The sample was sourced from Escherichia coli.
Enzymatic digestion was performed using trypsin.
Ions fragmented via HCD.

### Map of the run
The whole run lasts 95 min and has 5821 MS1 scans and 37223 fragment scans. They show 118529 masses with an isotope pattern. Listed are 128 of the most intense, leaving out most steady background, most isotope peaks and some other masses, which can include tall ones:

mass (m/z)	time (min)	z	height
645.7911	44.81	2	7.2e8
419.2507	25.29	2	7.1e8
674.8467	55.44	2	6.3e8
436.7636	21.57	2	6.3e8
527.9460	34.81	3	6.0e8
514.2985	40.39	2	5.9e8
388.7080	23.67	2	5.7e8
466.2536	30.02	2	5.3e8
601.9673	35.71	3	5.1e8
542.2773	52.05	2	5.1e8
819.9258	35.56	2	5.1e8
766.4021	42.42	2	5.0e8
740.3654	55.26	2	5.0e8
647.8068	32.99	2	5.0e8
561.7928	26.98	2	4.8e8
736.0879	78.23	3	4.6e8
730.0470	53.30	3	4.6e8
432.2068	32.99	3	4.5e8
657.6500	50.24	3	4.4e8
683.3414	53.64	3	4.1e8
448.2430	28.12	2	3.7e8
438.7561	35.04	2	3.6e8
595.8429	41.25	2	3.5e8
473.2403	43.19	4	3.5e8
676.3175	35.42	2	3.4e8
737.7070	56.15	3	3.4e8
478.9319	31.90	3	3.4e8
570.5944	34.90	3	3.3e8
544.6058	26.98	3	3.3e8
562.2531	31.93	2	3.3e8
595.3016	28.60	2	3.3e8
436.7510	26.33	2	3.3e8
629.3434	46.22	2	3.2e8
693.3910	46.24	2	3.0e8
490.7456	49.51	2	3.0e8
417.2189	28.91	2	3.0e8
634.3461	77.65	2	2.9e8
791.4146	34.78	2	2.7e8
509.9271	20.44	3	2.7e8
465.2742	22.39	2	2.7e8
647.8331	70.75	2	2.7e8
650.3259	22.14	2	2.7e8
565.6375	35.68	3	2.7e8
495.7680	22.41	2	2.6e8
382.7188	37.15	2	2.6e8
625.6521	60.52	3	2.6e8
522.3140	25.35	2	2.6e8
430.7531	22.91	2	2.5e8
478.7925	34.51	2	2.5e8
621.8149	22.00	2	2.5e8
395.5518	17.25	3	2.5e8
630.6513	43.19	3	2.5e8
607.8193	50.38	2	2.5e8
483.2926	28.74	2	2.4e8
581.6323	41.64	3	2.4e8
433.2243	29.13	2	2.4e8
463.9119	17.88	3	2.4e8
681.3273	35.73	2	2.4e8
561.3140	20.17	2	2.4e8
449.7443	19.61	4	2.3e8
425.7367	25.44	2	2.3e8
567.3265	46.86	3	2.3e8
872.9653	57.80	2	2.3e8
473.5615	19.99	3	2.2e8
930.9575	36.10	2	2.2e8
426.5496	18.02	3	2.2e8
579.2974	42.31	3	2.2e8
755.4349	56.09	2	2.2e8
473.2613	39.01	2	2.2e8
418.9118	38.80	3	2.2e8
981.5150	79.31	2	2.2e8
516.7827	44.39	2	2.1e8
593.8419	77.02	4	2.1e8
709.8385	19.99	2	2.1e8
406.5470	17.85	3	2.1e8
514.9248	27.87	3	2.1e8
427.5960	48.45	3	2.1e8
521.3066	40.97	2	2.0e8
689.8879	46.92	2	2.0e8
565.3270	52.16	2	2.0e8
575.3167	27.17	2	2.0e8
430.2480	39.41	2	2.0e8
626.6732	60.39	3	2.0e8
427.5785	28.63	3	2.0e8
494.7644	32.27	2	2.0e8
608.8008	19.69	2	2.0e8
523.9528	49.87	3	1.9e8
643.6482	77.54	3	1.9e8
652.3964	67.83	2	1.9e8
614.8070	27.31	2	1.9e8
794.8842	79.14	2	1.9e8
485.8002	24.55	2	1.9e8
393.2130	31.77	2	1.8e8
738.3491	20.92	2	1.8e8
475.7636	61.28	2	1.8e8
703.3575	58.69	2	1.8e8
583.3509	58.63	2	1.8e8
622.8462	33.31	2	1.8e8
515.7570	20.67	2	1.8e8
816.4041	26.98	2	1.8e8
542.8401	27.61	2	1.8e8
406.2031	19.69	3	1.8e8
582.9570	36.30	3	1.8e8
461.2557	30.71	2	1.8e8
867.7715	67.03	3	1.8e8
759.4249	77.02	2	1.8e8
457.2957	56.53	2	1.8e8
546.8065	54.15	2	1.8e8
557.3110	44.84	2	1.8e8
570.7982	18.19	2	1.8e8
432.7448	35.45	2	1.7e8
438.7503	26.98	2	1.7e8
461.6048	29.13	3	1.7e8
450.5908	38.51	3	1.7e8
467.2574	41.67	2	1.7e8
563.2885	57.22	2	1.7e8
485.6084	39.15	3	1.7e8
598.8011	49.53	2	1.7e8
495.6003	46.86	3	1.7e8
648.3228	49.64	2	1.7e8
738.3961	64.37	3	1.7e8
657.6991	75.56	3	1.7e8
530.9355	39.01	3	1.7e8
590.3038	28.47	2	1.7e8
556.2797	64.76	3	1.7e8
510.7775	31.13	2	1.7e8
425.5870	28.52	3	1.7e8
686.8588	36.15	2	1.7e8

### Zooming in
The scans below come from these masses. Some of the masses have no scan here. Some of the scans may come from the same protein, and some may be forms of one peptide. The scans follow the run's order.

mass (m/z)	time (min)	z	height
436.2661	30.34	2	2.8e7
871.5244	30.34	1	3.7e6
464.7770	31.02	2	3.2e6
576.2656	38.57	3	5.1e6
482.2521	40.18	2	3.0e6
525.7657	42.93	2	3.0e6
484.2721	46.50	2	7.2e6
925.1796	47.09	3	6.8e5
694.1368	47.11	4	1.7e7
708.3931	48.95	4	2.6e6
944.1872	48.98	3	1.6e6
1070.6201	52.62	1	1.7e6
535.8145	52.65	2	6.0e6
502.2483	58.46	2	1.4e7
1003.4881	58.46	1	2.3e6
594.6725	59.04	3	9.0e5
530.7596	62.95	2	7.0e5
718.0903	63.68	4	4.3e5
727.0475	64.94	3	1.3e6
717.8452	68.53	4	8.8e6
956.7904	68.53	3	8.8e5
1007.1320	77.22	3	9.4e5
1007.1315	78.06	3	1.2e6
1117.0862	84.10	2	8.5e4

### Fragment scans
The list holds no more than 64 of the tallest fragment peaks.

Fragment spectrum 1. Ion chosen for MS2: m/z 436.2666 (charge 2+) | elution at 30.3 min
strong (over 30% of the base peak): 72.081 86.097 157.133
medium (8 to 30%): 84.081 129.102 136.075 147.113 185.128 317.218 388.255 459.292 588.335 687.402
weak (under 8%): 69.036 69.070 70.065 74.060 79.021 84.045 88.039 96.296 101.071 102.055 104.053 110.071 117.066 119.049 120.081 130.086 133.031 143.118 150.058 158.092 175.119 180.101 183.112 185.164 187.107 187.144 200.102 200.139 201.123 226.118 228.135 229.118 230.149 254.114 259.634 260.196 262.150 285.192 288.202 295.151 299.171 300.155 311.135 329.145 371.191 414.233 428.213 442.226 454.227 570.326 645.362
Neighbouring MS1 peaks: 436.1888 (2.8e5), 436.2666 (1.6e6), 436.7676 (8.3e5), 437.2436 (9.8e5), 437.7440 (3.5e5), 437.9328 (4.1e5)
Peak labels: 147.11 (y1 +K) | 260.20 (y2 +L) | 317.22 (y3 +G) | 388.26 (y4 +A) | 459.29 (y5 +A) | 230.15 (y5 2+) | 588.34 (y6 +E) | 687.40 (y7 +V) | 185.13 (b2 +AI) | 129.10 (y1-H2O) | 130.09 (y1-NH3) | 570.33 (y6-H2O) | 157.13 (a2) | 200.10 (int. AAG) | 201.12 (int. VE-CO) | 229.12 (int. VE) | 300.16 (int. VEA) | 329.15 (int. EAAG) | 371.19 (int. VEAA) | 72.08 (Imm-V) | 84.05 (Imm-E-H2O) | 84.08 (Imm-K-NH3) | 86.10 (Imm-L/I) | 102.06 (Imm-E)
Peptide candidates:
1. AIVEAAGLK (prob. 0.99)
From: 2-iminobutanoate/2-iminopropanoate deaminase (ridA, P0AF93)

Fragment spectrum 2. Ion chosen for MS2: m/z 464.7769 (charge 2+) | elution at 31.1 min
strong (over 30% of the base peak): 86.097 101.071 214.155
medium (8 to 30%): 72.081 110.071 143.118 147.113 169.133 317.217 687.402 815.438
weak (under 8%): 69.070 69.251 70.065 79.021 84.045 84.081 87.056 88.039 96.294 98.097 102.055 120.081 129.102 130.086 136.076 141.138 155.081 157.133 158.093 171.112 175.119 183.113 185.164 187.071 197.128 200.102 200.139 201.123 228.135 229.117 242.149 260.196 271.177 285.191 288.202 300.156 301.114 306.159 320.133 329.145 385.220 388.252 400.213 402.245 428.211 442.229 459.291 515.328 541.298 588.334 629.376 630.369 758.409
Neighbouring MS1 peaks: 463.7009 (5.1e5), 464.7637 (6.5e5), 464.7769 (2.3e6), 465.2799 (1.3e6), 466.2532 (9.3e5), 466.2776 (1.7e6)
Against scan 1, this peptide measures about 57.02 Da heavier. The peaks in common include that scan's y1, y2, y3, y4, y5, y6 and y7. Moved by the same mass: that scan's b2 to 242.15.
Peak labels: 147.11 (y1 +K) | 260.20 (y2 +L) | 317.22 (y3 +G) | 388.25 (y4 +A) | 459.29 (y5 +A) | 588.33 (y6 +E) | 687.40 (y7 +V) | 242.15 (b2 +(cam)-AI) | 541.30 (b5 +VEA) | 129.10 (y1-H2O) | 130.09 (y1-NH3) | 101.07 (a1) | 214.16 (a2) | 143.12 (int. GL-CO) | 171.11 (int. GL) | 200.10 (int. AAG) | 201.12 (int. VE-CO) | 229.12 (int. VE) | 300.16 (int. VEA) | 329.15 (int. EAAG) | 72.08 (Imm-V) | 84.05 (Imm-E-H2O) | 84.08 (Imm-K-NH3) | 86.10 (Imm-L/I) | 102.06 (Imm-E)
Peptide candidates:
1. (cam)-AIVEAAGLK (prob. 0.70)
From: 2-iminobutanoate/2-iminopropanoate deaminase (ridA, P0AF93), if the peptide is right

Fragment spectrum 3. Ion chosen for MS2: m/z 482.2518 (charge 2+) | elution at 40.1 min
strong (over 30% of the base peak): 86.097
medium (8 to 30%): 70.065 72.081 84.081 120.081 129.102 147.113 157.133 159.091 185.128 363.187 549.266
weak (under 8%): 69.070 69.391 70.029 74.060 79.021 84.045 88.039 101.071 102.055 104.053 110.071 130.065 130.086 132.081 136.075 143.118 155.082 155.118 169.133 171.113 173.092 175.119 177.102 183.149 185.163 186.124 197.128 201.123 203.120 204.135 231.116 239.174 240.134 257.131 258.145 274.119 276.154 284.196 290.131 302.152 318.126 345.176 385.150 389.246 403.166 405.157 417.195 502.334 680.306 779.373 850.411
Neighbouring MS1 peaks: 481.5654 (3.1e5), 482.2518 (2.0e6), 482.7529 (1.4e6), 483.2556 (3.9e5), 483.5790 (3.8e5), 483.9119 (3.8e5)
Peak labels: 147.11 (y1 +K) | 276.15 (y2 +E) | 363.19 (y3 +S) | 549.27 (y4 +W) | 680.31 (y5 +M) | 779.37 (y6 +V) | 850.41 (y7 +A) | 185.13 (b2 +IA) | 284.20 (b3 +V) | 129.10 (y1-H2O) | 130.09 (y1-NH3) | 258.15 (y2-H2O) | 345.18 (y3-H2O) | 417.20 (y7-NH3 2+) | 157.13 (a2) | 143.12 (int. AV-CO) | 171.11 (int. AV) | 203.12 (int. VM-CO) | 231.12 (int. VM) | 274.12 (int. WS) | 290.13 (int. MW-CO) | 302.15 (int. AVM) | 318.13 (int. MW) | 405.16 (int. MWS) | 72.08 (Imm-V) | 84.05 (Imm-E-H2O) | 84.08 (Imm-K-NH3) | 86.10 (Imm-L/I) | 102.06 (Imm-E) | 104.05 (Imm-M) | 159.09 (Imm-W)
Peptide candidates:
1. IAVMWSEK (prob. 0.99)
From: Inhibitor of vertebrate lysozyme (ivy, P0AD60)

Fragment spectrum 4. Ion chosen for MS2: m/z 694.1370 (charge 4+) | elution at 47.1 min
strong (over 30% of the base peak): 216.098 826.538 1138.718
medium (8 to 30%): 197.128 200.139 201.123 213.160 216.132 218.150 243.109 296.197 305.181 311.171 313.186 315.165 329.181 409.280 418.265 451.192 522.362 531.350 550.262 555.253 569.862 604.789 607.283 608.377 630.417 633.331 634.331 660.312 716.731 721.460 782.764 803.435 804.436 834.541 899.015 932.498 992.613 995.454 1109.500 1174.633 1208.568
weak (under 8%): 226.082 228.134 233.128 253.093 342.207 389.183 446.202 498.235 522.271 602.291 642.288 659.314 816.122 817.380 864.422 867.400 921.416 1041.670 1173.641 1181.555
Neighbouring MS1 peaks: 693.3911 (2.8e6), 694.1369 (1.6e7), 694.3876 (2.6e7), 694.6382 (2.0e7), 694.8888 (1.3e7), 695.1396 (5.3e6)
Peak labels: 218.15 (y2 +AK) | 305.18 (y3 +S) | 418.27 (y4 +L) | 531.35 (y5 +I) | 630.42 (y6 +V) | 826.54 (y8 +PV) | 1041.67 (y10 +SK) | 1138.72 (y11 +P) | 569.86 (y11 2+) | 899.02 (y17 2+) | 716.73 (y20 3+ +HDV) | 1173.64 (y22 2+ +PT) | 782.76 (y22 3+) | 201.12 (b2 +IS) | 329.18 (b3 +Q) | 200.14 (y2-H2O) | 311.17 (b3-H2O) | 296.20 (int. PVV) | 313.19 (int. PSK) | 315.17 (int. SQV) | 389.18 (int. PYQ) | 409.28 (int. PVVI) | 446.20 (int. GPYQ) | 451.19 (int. PTHD) | 522.36 (int. PVVIL) | 550.26 (int. PTHDV) | 602.29 (int. PYQNV) | 607.28 (int. PTHDVG) | 608.38 (int. PSKPVV)
Peptide candidates:
1. ISQVPTHDVGPYQNVPSKPVVILSAK (prob. 0.99)
From: Peptidyl-prolyl cis-trans isomerase A (ppiA, P0AFL5)

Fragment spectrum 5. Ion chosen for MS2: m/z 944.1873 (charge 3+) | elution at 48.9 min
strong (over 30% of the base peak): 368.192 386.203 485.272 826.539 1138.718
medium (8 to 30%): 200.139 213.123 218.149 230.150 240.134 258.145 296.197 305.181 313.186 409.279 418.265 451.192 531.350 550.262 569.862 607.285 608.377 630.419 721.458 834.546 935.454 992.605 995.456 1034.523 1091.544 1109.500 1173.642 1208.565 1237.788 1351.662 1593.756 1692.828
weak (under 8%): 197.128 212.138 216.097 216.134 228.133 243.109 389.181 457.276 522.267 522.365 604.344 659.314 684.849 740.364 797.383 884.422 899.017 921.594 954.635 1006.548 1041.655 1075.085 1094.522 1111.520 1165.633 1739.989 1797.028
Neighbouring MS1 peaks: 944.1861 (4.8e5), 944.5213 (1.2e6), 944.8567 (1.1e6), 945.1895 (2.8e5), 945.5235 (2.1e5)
Against scan 4, this peptide measures about 57.02 Da heavier. Recurring here: that scan's y5, y6, y8, y10, y11, y11 2+, y17 2+ and y22 2+. Moved by the same mass: scan 4's b2 to 258.15, b3 to 386.20.
Peak labels: 218.15 (y2 +AK) | 305.18 (y3 +S) | 418.27 (y4 +L) | 531.35 (y5 +I) | 630.42 (y6 +V) | 826.54 (y8 +PV) | 954.64 (y9 +K) | 1041.66 (y10 +S) | 1138.72 (y11 +P) | 569.86 (y11 2+) | 1237.79 (y12 +V) | 1739.99 (y16) | 1797.03 (y17 +G) | 899.02 (y17 2+) | 1173.64 (y22 2+) | 258.15 (b2 +(cam)-IS) | 386.20 (b3 +Q) | 485.27 (b4 +V) | 935.45 (b8) | 1034.52 (b9 +V) | 1091.54 (b10 +G) | 1351.66 (b12 +PY) | 740.36 (b13 2+ +Q) | 1593.76 (b14 +N) | 797.38 (b14 2+) | 1692.83 (b15 +V) | 200.14 (y2-H2O) | 240.13 (b2-H2O) | 368.19 (b3-H2O) | 230.15 (a2) | 457.28 (a4) | 197.13 (int. VP) | 216.10 (int. SQ) | 216.13 (int. SK) | 228.13 (int. QV) | 243.11 (int. QN) | 296.20 (int. PVV) | 313.19 (int. PSK) | 389.18 (int. PYQ) | 409.28 (int. PVVI) | 451.19 (int. PTHD) | 522.37 (int. PVVIL) | 550.26 (int. PTHDV) | 607.29 (int. PTHDVG) | 608.38 (int. PSKPVV)
Peptide candidates:
1. (cam)-ISQVPTHDVGPYQNVPSKPVVILSAK (prob. 0.70)
From: Peptidyl-prolyl cis-trans isomerase A (ppiA, P0AFL5), if the peptide is right

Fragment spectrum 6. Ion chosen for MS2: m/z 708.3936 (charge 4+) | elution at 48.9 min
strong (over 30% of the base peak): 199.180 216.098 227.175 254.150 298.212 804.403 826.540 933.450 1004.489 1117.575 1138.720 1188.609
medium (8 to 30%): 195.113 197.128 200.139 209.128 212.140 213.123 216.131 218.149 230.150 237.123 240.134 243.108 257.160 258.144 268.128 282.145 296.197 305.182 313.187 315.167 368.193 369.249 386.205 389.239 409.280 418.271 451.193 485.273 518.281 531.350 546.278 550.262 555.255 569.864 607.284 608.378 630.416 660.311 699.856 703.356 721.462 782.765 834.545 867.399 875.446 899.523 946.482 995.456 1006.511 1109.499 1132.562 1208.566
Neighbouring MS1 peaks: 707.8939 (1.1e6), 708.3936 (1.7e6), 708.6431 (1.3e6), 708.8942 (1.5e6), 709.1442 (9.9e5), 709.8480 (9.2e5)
Peak labels: 218.15 (y2 +AK) | 305.18 (y3 +S) | 418.27 (y4 +L) | 531.35 (y5 +I) | 630.42 (y6 +V) | 826.54 (y8 +PV) | 1138.72 (y11 +PSK) | 569.86 (y11 2+) | 782.77 (y22 3+) | 258.14 (b2 +(cam)-IS) | 386.21 (b3 +Q) | 485.27 (b4 +V) | 546.28 (b10 2+) | 1188.61 (b11 +P) | 200.14 (y2-H2O) | 240.13 (b2-H2O) | 368.19 (b3-H2O) | 230.15 (a2) | 254.15 (int. VGP) | 296.20 (int. PVV) | 313.19 (int. PSK) | 315.17 (int. SQV) | 409.28 (int. PVVI) | 451.19 (int. PTHD) | 550.26 (int. PTHDV) | 607.28 (int. PTHDVG) | 608.38 (int. PSKPVV)
Peptide candidates:
1. (cam)-ISQVPTHDVGPYQNVPSKPVVILSAK (prob. 0.35)
From: Peptidyl-prolyl cis-trans isomerase A (ppiA, P0AFL5), if the peptide is right

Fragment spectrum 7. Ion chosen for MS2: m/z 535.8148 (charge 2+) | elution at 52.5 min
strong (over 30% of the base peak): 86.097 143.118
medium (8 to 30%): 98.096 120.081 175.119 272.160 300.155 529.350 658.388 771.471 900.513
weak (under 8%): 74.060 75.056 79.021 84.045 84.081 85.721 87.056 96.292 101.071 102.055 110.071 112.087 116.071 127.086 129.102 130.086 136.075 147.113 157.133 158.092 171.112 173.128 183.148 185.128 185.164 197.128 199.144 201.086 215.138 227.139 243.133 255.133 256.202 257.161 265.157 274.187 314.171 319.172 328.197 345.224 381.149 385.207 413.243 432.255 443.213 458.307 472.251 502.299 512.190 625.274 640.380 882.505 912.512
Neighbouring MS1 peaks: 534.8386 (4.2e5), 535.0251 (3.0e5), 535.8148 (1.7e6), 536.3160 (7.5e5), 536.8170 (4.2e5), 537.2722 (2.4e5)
Peak labels: 175.12 (y1 +R) | 274.19 (y2 +V) | 345.22 (y3 +A) | 458.31 (y4 +I) | 529.35 (y5 +A) | 658.39 (y6 +E) | 771.47 (y7 +I) | 900.51 (y8 +E) | 171.11 (b1 +(cam)-I) | 300.16 (b2 +E) | 413.24 (b3 +I) | 158.09 (y1-NH3) | 257.16 (y2-NH3) | 328.20 (y3-NH3) | 640.38 (y6-H2O) | 882.51 (y8-H2O) | 143.12 (a1) | 272.16 (a2) | 157.13 (int. AI-CO) | 185.13 (int. AI) | 201.09 (int. EA) | 215.14 (int. EI-CO) | 243.13 (int. EI) | 314.17 (int. IEA) | 385.21 (int. EAIA) | 443.21 (int. EIEA) | 84.05 (Imm-E-H2O) | 86.10 (Imm-L/I) | 102.06 (Imm-E) | 112.09 (Imm-R-NH3)
Peptide candidates:
1. (cam)-IEIEAIAVR (prob. 0.85)
From: 2-iminobutanoate/2-iminopropanoate deaminase (ridA, P0AF93) (or a close relative)

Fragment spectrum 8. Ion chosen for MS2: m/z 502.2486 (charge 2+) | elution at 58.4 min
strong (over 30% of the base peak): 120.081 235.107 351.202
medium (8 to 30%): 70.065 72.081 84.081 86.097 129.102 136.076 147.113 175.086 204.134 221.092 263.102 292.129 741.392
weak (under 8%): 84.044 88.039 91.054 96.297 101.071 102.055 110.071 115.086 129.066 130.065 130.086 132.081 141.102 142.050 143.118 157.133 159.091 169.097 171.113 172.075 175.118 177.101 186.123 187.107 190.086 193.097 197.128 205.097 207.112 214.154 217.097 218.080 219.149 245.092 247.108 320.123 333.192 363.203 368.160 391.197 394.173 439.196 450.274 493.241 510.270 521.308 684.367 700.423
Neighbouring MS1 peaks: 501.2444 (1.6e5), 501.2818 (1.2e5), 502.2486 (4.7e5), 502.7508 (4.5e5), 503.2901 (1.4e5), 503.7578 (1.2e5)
Peak labels: 147.11 (y1 +K) | 204.13 (y2 +G) | 351.20 (y3 +F) | 450.27 (y4 +V) | 521.31 (y5 +A) | 684.37 (y6 +Y) | 741.39 (y7 +G) | 263.10 (b2 +DF) | 320.12 (b3 +G) | 129.10 (y1-H2O) | 130.09 (y1-NH3) | 186.12 (y2-H2O) | 187.11 (y2-NH3) | 333.19 (y3-H2O) | 245.09 (b2-H2O) | 88.04 (a1) | 235.11 (a2) | 292.13 (a3) | 493.24 (parent-H2O 2+) | 143.12 (int. AV-CO) | 171.11 (int. AV) | 177.10 (int. FG-CO) | 193.10 (int. GY-CO) | 205.10 (int. FG) | 221.09 (int. GY) | 368.16 (int. FGY) | 391.20 (int. GYAV) | 439.20 (int. FGYA) | 72.08 (Imm-V) | 84.08 (Imm-K-NH3) | 120.08 (Imm-F) | 136.08 (Imm-Y)
Peptide candidates:
1. DFGYAVFGK (prob. 0.99)
From: Peptidyl-prolyl cis-trans isomerase A (ppiA, P0AFL5)

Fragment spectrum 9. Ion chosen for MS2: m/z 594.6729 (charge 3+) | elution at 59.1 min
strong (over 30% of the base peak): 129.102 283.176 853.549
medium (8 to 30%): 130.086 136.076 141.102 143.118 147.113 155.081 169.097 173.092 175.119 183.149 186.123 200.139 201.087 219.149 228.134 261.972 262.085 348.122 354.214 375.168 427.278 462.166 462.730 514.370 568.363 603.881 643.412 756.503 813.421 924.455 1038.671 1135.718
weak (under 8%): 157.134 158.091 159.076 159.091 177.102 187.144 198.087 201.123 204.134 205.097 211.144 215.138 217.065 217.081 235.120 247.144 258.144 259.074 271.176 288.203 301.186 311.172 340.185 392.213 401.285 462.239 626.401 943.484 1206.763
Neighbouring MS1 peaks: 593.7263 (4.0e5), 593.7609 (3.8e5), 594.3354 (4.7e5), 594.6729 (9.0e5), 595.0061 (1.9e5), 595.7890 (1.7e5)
Peak labels: none
Peptide candidates: no peptide assigned

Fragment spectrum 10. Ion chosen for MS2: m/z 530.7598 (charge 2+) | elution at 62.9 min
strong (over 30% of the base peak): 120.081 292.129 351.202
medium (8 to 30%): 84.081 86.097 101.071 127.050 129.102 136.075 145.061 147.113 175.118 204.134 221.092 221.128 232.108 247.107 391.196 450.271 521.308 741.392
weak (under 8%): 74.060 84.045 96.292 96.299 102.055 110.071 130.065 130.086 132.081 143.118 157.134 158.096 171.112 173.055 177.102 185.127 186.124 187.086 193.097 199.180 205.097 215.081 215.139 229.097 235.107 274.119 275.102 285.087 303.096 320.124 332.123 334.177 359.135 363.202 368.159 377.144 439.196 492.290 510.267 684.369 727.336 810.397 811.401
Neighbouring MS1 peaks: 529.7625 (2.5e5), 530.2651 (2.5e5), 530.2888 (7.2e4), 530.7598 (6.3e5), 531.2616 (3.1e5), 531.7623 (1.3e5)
Compared with scan 8, the neutral mass is about 57.02 Da heavier. Shared peaks include that scan's y1, y2, y3, y4, y5, y6 and y7. Moved by the same mass: scan 8's b2 to 320.12, b3 to 377.14.
Peak labels: 147.11 (y1 +K) | 204.13 (y2 +G) | 351.20 (y3 +F) | 450.27 (y4 +V) | 521.31 (y5 +A) | 684.37 (y6 +Y) | 741.39 (y7 +G) | 173.06 (b1 +(cam)-D) | 320.12 (b2 +F) | 377.14 (b3 +G) | 129.10 (y1-H2O) | 130.09 (y1-NH3) | 186.12 (y2-H2O) | 334.18 (y3-NH3) | 359.14 (b3-H2O) | 145.06 (a1) | 292.13 (a2) | 143.12 (int. AV-CO) | 171.11 (int. AV) | 177.10 (int. FG-CO) | 193.10 (int. GY-CO) | 205.10 (int. FG) | 221.09 (int. GY) | 235.11 (int. YA) | 368.16 (int. FGY) | 391.20 (int. GYAV) | 439.20 (int. FGYA) | 84.08 (Imm-K-NH3) | 120.08 (Imm-F) | 136.08 (Imm-Y)
Peptide candidates:
1. (cam)-DFGYAVFGK (prob. 0.85)
2. D(cam)FGYAVFGK (prob. 0.05)
The peaks do not settle the modification site.
From: Peptidyl-prolyl cis-trans isomerase A (ppiA, P0AFL5)

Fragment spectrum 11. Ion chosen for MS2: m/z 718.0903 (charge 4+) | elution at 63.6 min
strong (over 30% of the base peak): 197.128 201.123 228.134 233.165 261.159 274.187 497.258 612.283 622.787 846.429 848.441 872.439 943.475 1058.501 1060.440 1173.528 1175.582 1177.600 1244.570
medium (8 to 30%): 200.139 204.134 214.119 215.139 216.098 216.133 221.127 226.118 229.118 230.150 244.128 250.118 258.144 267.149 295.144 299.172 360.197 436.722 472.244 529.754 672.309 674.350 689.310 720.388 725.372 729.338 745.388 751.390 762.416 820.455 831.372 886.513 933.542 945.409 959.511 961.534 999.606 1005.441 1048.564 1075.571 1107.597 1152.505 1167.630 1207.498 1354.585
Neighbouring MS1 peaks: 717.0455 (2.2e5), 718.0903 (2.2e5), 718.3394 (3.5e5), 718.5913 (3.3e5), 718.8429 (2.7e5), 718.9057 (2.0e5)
Peak labels: 360.20 (y3 +GQR) | 497.26 (y4 +H) | 612.28 (y5 +D) | 725.37 (y6 +L) | 872.44 (y7 +F) | 436.72 (y7 2+) | 943.48 (y8 +A) | 472.24 (y8 2+) | 1058.50 (y9 +N(deam)) | 529.75 (y9 2+) | 1173.53 (y10 +D) | 1244.57 (y11 +A) | 622.79 (y11 2+) | 672.31 (y12 2+ +V) | 729.34 (y13 2+ +N) | 689.31 (b7) | 1005.44 (b10 +TSQ) | 1152.51 (b11 +F)
Peptide candidates:
1. TADKDSATSQFFINVADN(deam)AFLDHGQR (prob. 0.99)
From: Peptidyl-prolyl cis-trans isomerase A (ppiA, P0AFL5)

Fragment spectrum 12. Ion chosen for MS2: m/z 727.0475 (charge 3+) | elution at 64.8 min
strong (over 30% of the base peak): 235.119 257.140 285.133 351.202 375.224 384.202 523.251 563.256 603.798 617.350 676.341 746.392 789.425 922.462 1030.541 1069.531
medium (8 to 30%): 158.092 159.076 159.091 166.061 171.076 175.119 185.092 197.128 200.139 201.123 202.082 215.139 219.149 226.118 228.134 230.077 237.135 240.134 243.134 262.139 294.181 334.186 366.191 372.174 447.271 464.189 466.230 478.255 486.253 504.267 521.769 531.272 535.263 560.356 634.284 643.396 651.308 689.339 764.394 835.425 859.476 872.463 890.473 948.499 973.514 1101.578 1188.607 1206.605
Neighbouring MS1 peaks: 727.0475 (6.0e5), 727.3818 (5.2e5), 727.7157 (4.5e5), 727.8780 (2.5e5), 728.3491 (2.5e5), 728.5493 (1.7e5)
Peak labels: 262.14 (y2 +DK) | 375.22 (y3 +L) | 504.27 (y4 +E) | 617.35 (y5 +L) | 746.39 (y6 +E) | 859.48 (y7 +I) | 973.51 (y8 +N) | 1030.54 (y9 +G) | 1101.58 (y10 +A) | 1188.61 (y11 +S) | 230.08 (b2 +(cam)-GD) | 464.19 (b4 +PH) | 563.26 (b5 +V) | 676.34 (b6 +L) | 789.43 (b7 +L) | 890.47 (b8 +T) | 1206.61 (b12) | 486.25 (y4-H2O) | 478.26 (y8-H2O 2+) | 872.46 (b8-H2O) | 202.08 (a2) | 535.26 (a5) | 334.19 (int. PHV) | 372.17 (int. ELE) | 447.27 (int. PHVL) | 560.36 (int. PHVLL)
Peptide candidates:
1. (cam)-GDPHVLLTTSAGNIELELDK (prob. 0.60)
2. GD(cam)PHVLLTTSAGNIELELDK (prob. 0.05)
3. GDPH(cam)VLLTTSAGNIELELDK (prob. 0.05)
The peaks do not settle the modification site.
From: Peptidyl-prolyl cis-trans isomerase A (ppiA, P0AFL5), if the peptide is right

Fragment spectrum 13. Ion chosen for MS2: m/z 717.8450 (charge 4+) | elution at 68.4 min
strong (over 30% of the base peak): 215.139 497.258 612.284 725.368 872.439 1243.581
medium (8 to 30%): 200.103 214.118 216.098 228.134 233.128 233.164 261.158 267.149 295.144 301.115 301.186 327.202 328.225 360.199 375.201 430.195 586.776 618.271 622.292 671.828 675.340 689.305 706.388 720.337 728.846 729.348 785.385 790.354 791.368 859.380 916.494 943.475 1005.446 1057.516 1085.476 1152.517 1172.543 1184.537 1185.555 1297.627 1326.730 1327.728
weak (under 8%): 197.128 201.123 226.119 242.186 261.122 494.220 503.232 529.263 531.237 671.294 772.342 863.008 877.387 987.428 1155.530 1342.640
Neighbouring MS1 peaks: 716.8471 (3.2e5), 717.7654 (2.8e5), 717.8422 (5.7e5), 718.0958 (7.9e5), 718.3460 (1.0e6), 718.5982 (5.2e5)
Against scan 11, the neutral mass is about 0.98 Da lighter. Shared peaks include that scan's b10, b11, y3, y4, y5, y6, y7 and y8. Moved by the same mass, divided by the ion's charge: that scan's y9 to 1057.52, y9 2+ to 529.26, y10 to 1172.54, y11 to 1243.58, y11 2+ to 622.29.
Peak labels: 360.20 (y3 +GQR) | 497.26 (y4 +H) | 612.28 (y5 +D) | 725.37 (y6 +L) | 872.44 (y7 +F) | 943.48 (y8 +A) | 1057.52 (y9 +N) | 529.26 (y9 2+) | 1172.54 (y10 +D) | 586.78 (y10 2+) | 1243.58 (y11 +A) | 622.29 (y11 2+) | 1342.64 (y12 +V) | 671.83 (y12 2+) | 728.85 (y13 2+ +N) | 785.39 (y14 2+ +I) | 531.24 (b5) | 618.27 (b6 +S) | 689.31 (b7 +A) | 790.35 (b8 +T) | 877.39 (b9 +S) | 1005.45 (b10 +Q) | 503.23 (b10 2+) | 1152.52 (b11 +F) | 1155.53 (y10-NH3) | 720.34 (y13-NH3 2+) | 671.29 (b7-H2O) | 772.34 (b8-H2O) | 859.38 (b9-H2O) | 430.20 (b9-H2O 2+) | 987.43 (b10-H2O) | 494.22 (b10-H2O 2+) | 214.12 (int. NV) | 216.10 (int. SQ) | 228.13 (int. IN) | 233.16 (int. FI-CO) | 261.16 (int. FI) | 267.15 (int. FF-CO) | 295.14 (int. FF) | 301.12 (int. ADN) | 327.20 (int. INV) | 375.20 (int. FIN) | 729.35 (y13 2+ isotope)
Peptide candidates:
1. TADKDSATSQFFINVADNAFLDHGQR (prob. 0.99)
From: Peptidyl-prolyl cis-trans isomerase A (ppiA, P0AFL5)

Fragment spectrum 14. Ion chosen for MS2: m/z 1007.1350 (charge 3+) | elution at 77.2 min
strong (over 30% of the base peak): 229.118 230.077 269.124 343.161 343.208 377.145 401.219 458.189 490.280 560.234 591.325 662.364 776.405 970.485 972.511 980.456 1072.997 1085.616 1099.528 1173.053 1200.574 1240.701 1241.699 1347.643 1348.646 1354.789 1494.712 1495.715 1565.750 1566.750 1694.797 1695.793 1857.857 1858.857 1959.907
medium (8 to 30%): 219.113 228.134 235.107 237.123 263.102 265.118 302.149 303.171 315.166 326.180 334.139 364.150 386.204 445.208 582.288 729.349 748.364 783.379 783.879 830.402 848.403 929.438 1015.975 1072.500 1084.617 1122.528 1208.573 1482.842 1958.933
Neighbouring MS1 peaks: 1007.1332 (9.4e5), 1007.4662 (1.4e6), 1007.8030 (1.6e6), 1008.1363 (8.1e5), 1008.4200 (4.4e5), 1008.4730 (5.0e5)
Peak labels: 343.21 (y3 +PAR) | 490.28 (y4 +F) | 591.33 (y5 +T) | 662.36 (y6 +A) | 776.41 (y7 +N) | 970.49 (y8 +H(cam)) | 1099.53 (y9 +E) | 1200.57 (y10 +T) | 1347.64 (y11 +F) | 1494.71 (y12 +F) | 1565.75 (y13 +A) | 783.38 (y13 2+) | 1694.80 (y14 +E) | 1857.86 (y15 +Y) | 929.44 (y15 2+) | 1072.50 (y18 2+ +NAT) | 229.12 (b2 +DL) | 343.16 (b3 +N) | 458.19 (b4 +D) | 326.18 (y3-NH3) | 315.17 (a3) | 219.11 (int. FA) | 228.13 (int. LN) | 230.08 (int. ND) | 235.11 (int. DF-CO) | 237.12 (int. TY-CO) | 263.10 (int. DF) | 265.12 (int. TY) | 334.14 (int. DFA) | 364.15 (int. YEA) | 377.15 (int. NDF) | 386.20 (int. ATVN) | 783.88 (y13 2+ isotope) | 1073.00 (y18 2+ isotope) | 1348.65 (y11 isotope) | 1495.72 (y12 isotope) | 1566.75 (y13 isotope) | 1695.79 (y14 isotope) | 1858.86 (y15 isotope)
Peptide candidates:
1. DLNDFATVNATYEAFFTEH(cam)NATFPAR (prob. 0.75)
From: 2-iminobutanoate/2-iminopropanoate deaminase (ridA, P0AF93), if the peptide is right

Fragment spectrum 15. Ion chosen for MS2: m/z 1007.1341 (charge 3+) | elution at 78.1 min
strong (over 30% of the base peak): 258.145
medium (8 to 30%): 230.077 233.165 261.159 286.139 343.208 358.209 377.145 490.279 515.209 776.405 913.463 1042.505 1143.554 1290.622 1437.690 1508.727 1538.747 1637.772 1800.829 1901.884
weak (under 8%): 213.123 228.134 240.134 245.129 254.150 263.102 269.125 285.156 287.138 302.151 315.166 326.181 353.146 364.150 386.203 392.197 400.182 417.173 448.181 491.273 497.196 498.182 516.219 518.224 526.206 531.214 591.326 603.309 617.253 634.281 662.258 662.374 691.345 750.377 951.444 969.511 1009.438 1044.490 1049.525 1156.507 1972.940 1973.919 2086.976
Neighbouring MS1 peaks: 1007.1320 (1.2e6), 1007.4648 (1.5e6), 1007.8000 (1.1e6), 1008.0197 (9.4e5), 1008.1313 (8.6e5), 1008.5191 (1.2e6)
Peak labels: 343.21 (y3 +PAR) | 490.28 (y4 +F) | 591.33 (y5 +T) | 776.41 (y7 +NA) | 913.46 (y8 +H) | 1042.51 (y9 +E) | 1143.55 (y10 +T) | 1290.62 (y11 +F) | 1437.69 (y12 +F) | 1508.73 (y13 +A) | 1637.77 (y14 +E) | 1800.83 (y15 +Y) | 1901.88 (y16 +T) | 951.44 (y16 2+) | 2086.98 (y18 +NA) | 286.14 (b2 +(cam)-DL) | 400.18 (b3 +N) | 515.21 (b4 +D) | 326.18 (y3-NH3) | 497.20 (b4-H2O) | 498.18 (b4-NH3) | 258.15 (a2) | 228.13 (int. LN) | 230.08 (int. ND) | 245.13 (int. FP) | 263.10 (int. DF) | 285.16 (int. VNA) | 315.17 (int. TVN) | 364.15 (int. YEA) | 377.15 (int. NDF) | 386.20 (int. ATVN) | 448.18 (int. NDFA)
Peptide candidates:
1. (cam)-DLNDFATVNATYEAFFTEHNATFPAR (prob. 0.65)
2. D(cam)LNDFATVNATYEAFFTEHNATFPAR (prob. 0.05)
The peaks do not settle the modification site.
From: 2-iminobutanoate/2-iminopropanoate deaminase (ridA, P0AF93), if the peptide is right

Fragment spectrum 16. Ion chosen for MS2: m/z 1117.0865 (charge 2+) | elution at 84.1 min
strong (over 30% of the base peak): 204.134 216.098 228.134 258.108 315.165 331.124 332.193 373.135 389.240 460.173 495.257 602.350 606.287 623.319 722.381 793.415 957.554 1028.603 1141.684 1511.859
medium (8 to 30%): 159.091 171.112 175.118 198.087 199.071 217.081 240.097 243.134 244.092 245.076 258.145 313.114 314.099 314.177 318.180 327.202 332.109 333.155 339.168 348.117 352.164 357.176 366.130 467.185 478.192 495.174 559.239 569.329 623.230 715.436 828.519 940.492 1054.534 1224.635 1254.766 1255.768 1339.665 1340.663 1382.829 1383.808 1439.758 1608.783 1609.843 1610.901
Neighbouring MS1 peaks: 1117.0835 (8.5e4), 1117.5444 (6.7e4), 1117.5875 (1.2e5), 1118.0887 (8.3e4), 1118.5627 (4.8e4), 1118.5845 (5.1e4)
Peak labels: 389.24 (y3 +LEK) | 602.35 (y5 +NV) | 715.44 (y6 +L) | 828.52 (y7 +L) | 957.55 (y8 +E) | 1028.60 (y9 +A) | 1141.68 (y10 +L) | 1254.77 (y11 +L) | 1382.83 (y12 +Q) | 1511.86 (y13 +E) | 366.13 (b3 +YSD) | 495.17 (b4 +E) | 623.23 (b5 +Q) | 258.15 (y2-H2O) | 348.12 (b3-H2O) | 314.10 (int. SDE-H2O) | 327.20 (int. LNV) | 332.11 (int. SDE) | 339.17 (int. EQV-H2O) | 357.18 (int. EQV) | 373.14 (int. DEQ) | 1255.77 (y11 isotope)
Peptide candidates:
1. YSDEQVEQLLAELLNVLEK (prob. 0.99)
From: UPF0352 protein YejL (yejL, P0AD26)
Likely co-fragmented peptide: NTDFFGLVDGLNFAVQYQGK, charge 2, m/z 1117.05; its peaks: 204.13 (y2) | 216.10 (b2) | 331.12 (b3) | 332.19 (y3) | 478.19 (b4) | 495.26 (y4) | 623.32 (y5) | 722.38 (y6) | 793.42 (y7) | 940.49 (y8) | 1054.53 (y9) | 1224.64 (y11) | 1339.67 (y12)

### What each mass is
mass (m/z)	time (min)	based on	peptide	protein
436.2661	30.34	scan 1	AIVEAAGLK	ridA
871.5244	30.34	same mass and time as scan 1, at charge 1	AIVEAAGLK	ridA
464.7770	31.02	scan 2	(cam)-AIVEAAGLK (uncertain)	ridA, if the peptide is right
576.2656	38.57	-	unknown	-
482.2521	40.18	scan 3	IAVMWSEK	ivy
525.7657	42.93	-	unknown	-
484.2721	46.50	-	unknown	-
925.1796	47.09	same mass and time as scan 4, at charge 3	ISQVPTHDVGPYQNVPSKPVVILSAK	ppiA
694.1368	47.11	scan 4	ISQVPTHDVGPYQNVPSKPVVILSAK	ppiA
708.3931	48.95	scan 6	(cam)-ISQVPTHDVGPYQNVPSKPVVILSAK (only a guess)	ppiA, if the peptide is right
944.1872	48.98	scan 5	(cam)-ISQVPTHDVGPYQNVPSKPVVILSAK (uncertain)	ppiA, if the peptide is right
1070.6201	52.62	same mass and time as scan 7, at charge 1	(cam)-IEIEAIAVR	ridA (or a close relative)
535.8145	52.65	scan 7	(cam)-IEIEAIAVR	ridA (or a close relative)
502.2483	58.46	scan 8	DFGYAVFGK	ppiA
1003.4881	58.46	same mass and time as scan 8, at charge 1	DFGYAVFGK	ppiA
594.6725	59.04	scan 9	unknown	-
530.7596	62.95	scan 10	(cam)-DFGYAVFGK (site uncertain)	ppiA
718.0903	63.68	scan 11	TADKDSATSQFFINVADN(deam)AFLDHGQR	ppiA
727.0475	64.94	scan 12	(cam)-GDPHVLLTTSAGNIELELDK (uncertain)	ppiA, if the peptide is right
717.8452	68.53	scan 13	TADKDSATSQFFINVADNAFLDHGQR	ppiA
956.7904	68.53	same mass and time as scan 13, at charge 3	TADKDSATSQFFINVADNAFLDHGQR	ppiA
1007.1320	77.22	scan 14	DLNDFATVNATYEAFFTEH(cam)NATFPAR (uncertain)	ridA, if the peptide is right
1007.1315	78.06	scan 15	(cam)-DLNDFATVNATYEAFFTEHNATFPAR (uncertain)	ridA, if the peptide is right
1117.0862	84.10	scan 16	YSDEQVEQLLAELLNVLEK	yejL

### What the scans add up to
- Scans 1 and 7: 2 peptides of 2-iminobutanoate/2-iminopropanoate deaminase (ridA, P0AF93). These scans cover residues 59-67 and 119-127 of its 128 residues. 1 of the peptides could also come from a close relative. Scans 2, 14 and 15 may belong here too.
- Scans 4, 8, 10, 11 and 13: 3 peptides of Peptidyl-prolyl cis-trans isomerase A (ppiA, P0AFL5). These scans cover residues 117-151 and 162-187 of its 190 residues. Scans 5, 6 and 12 may belong here too.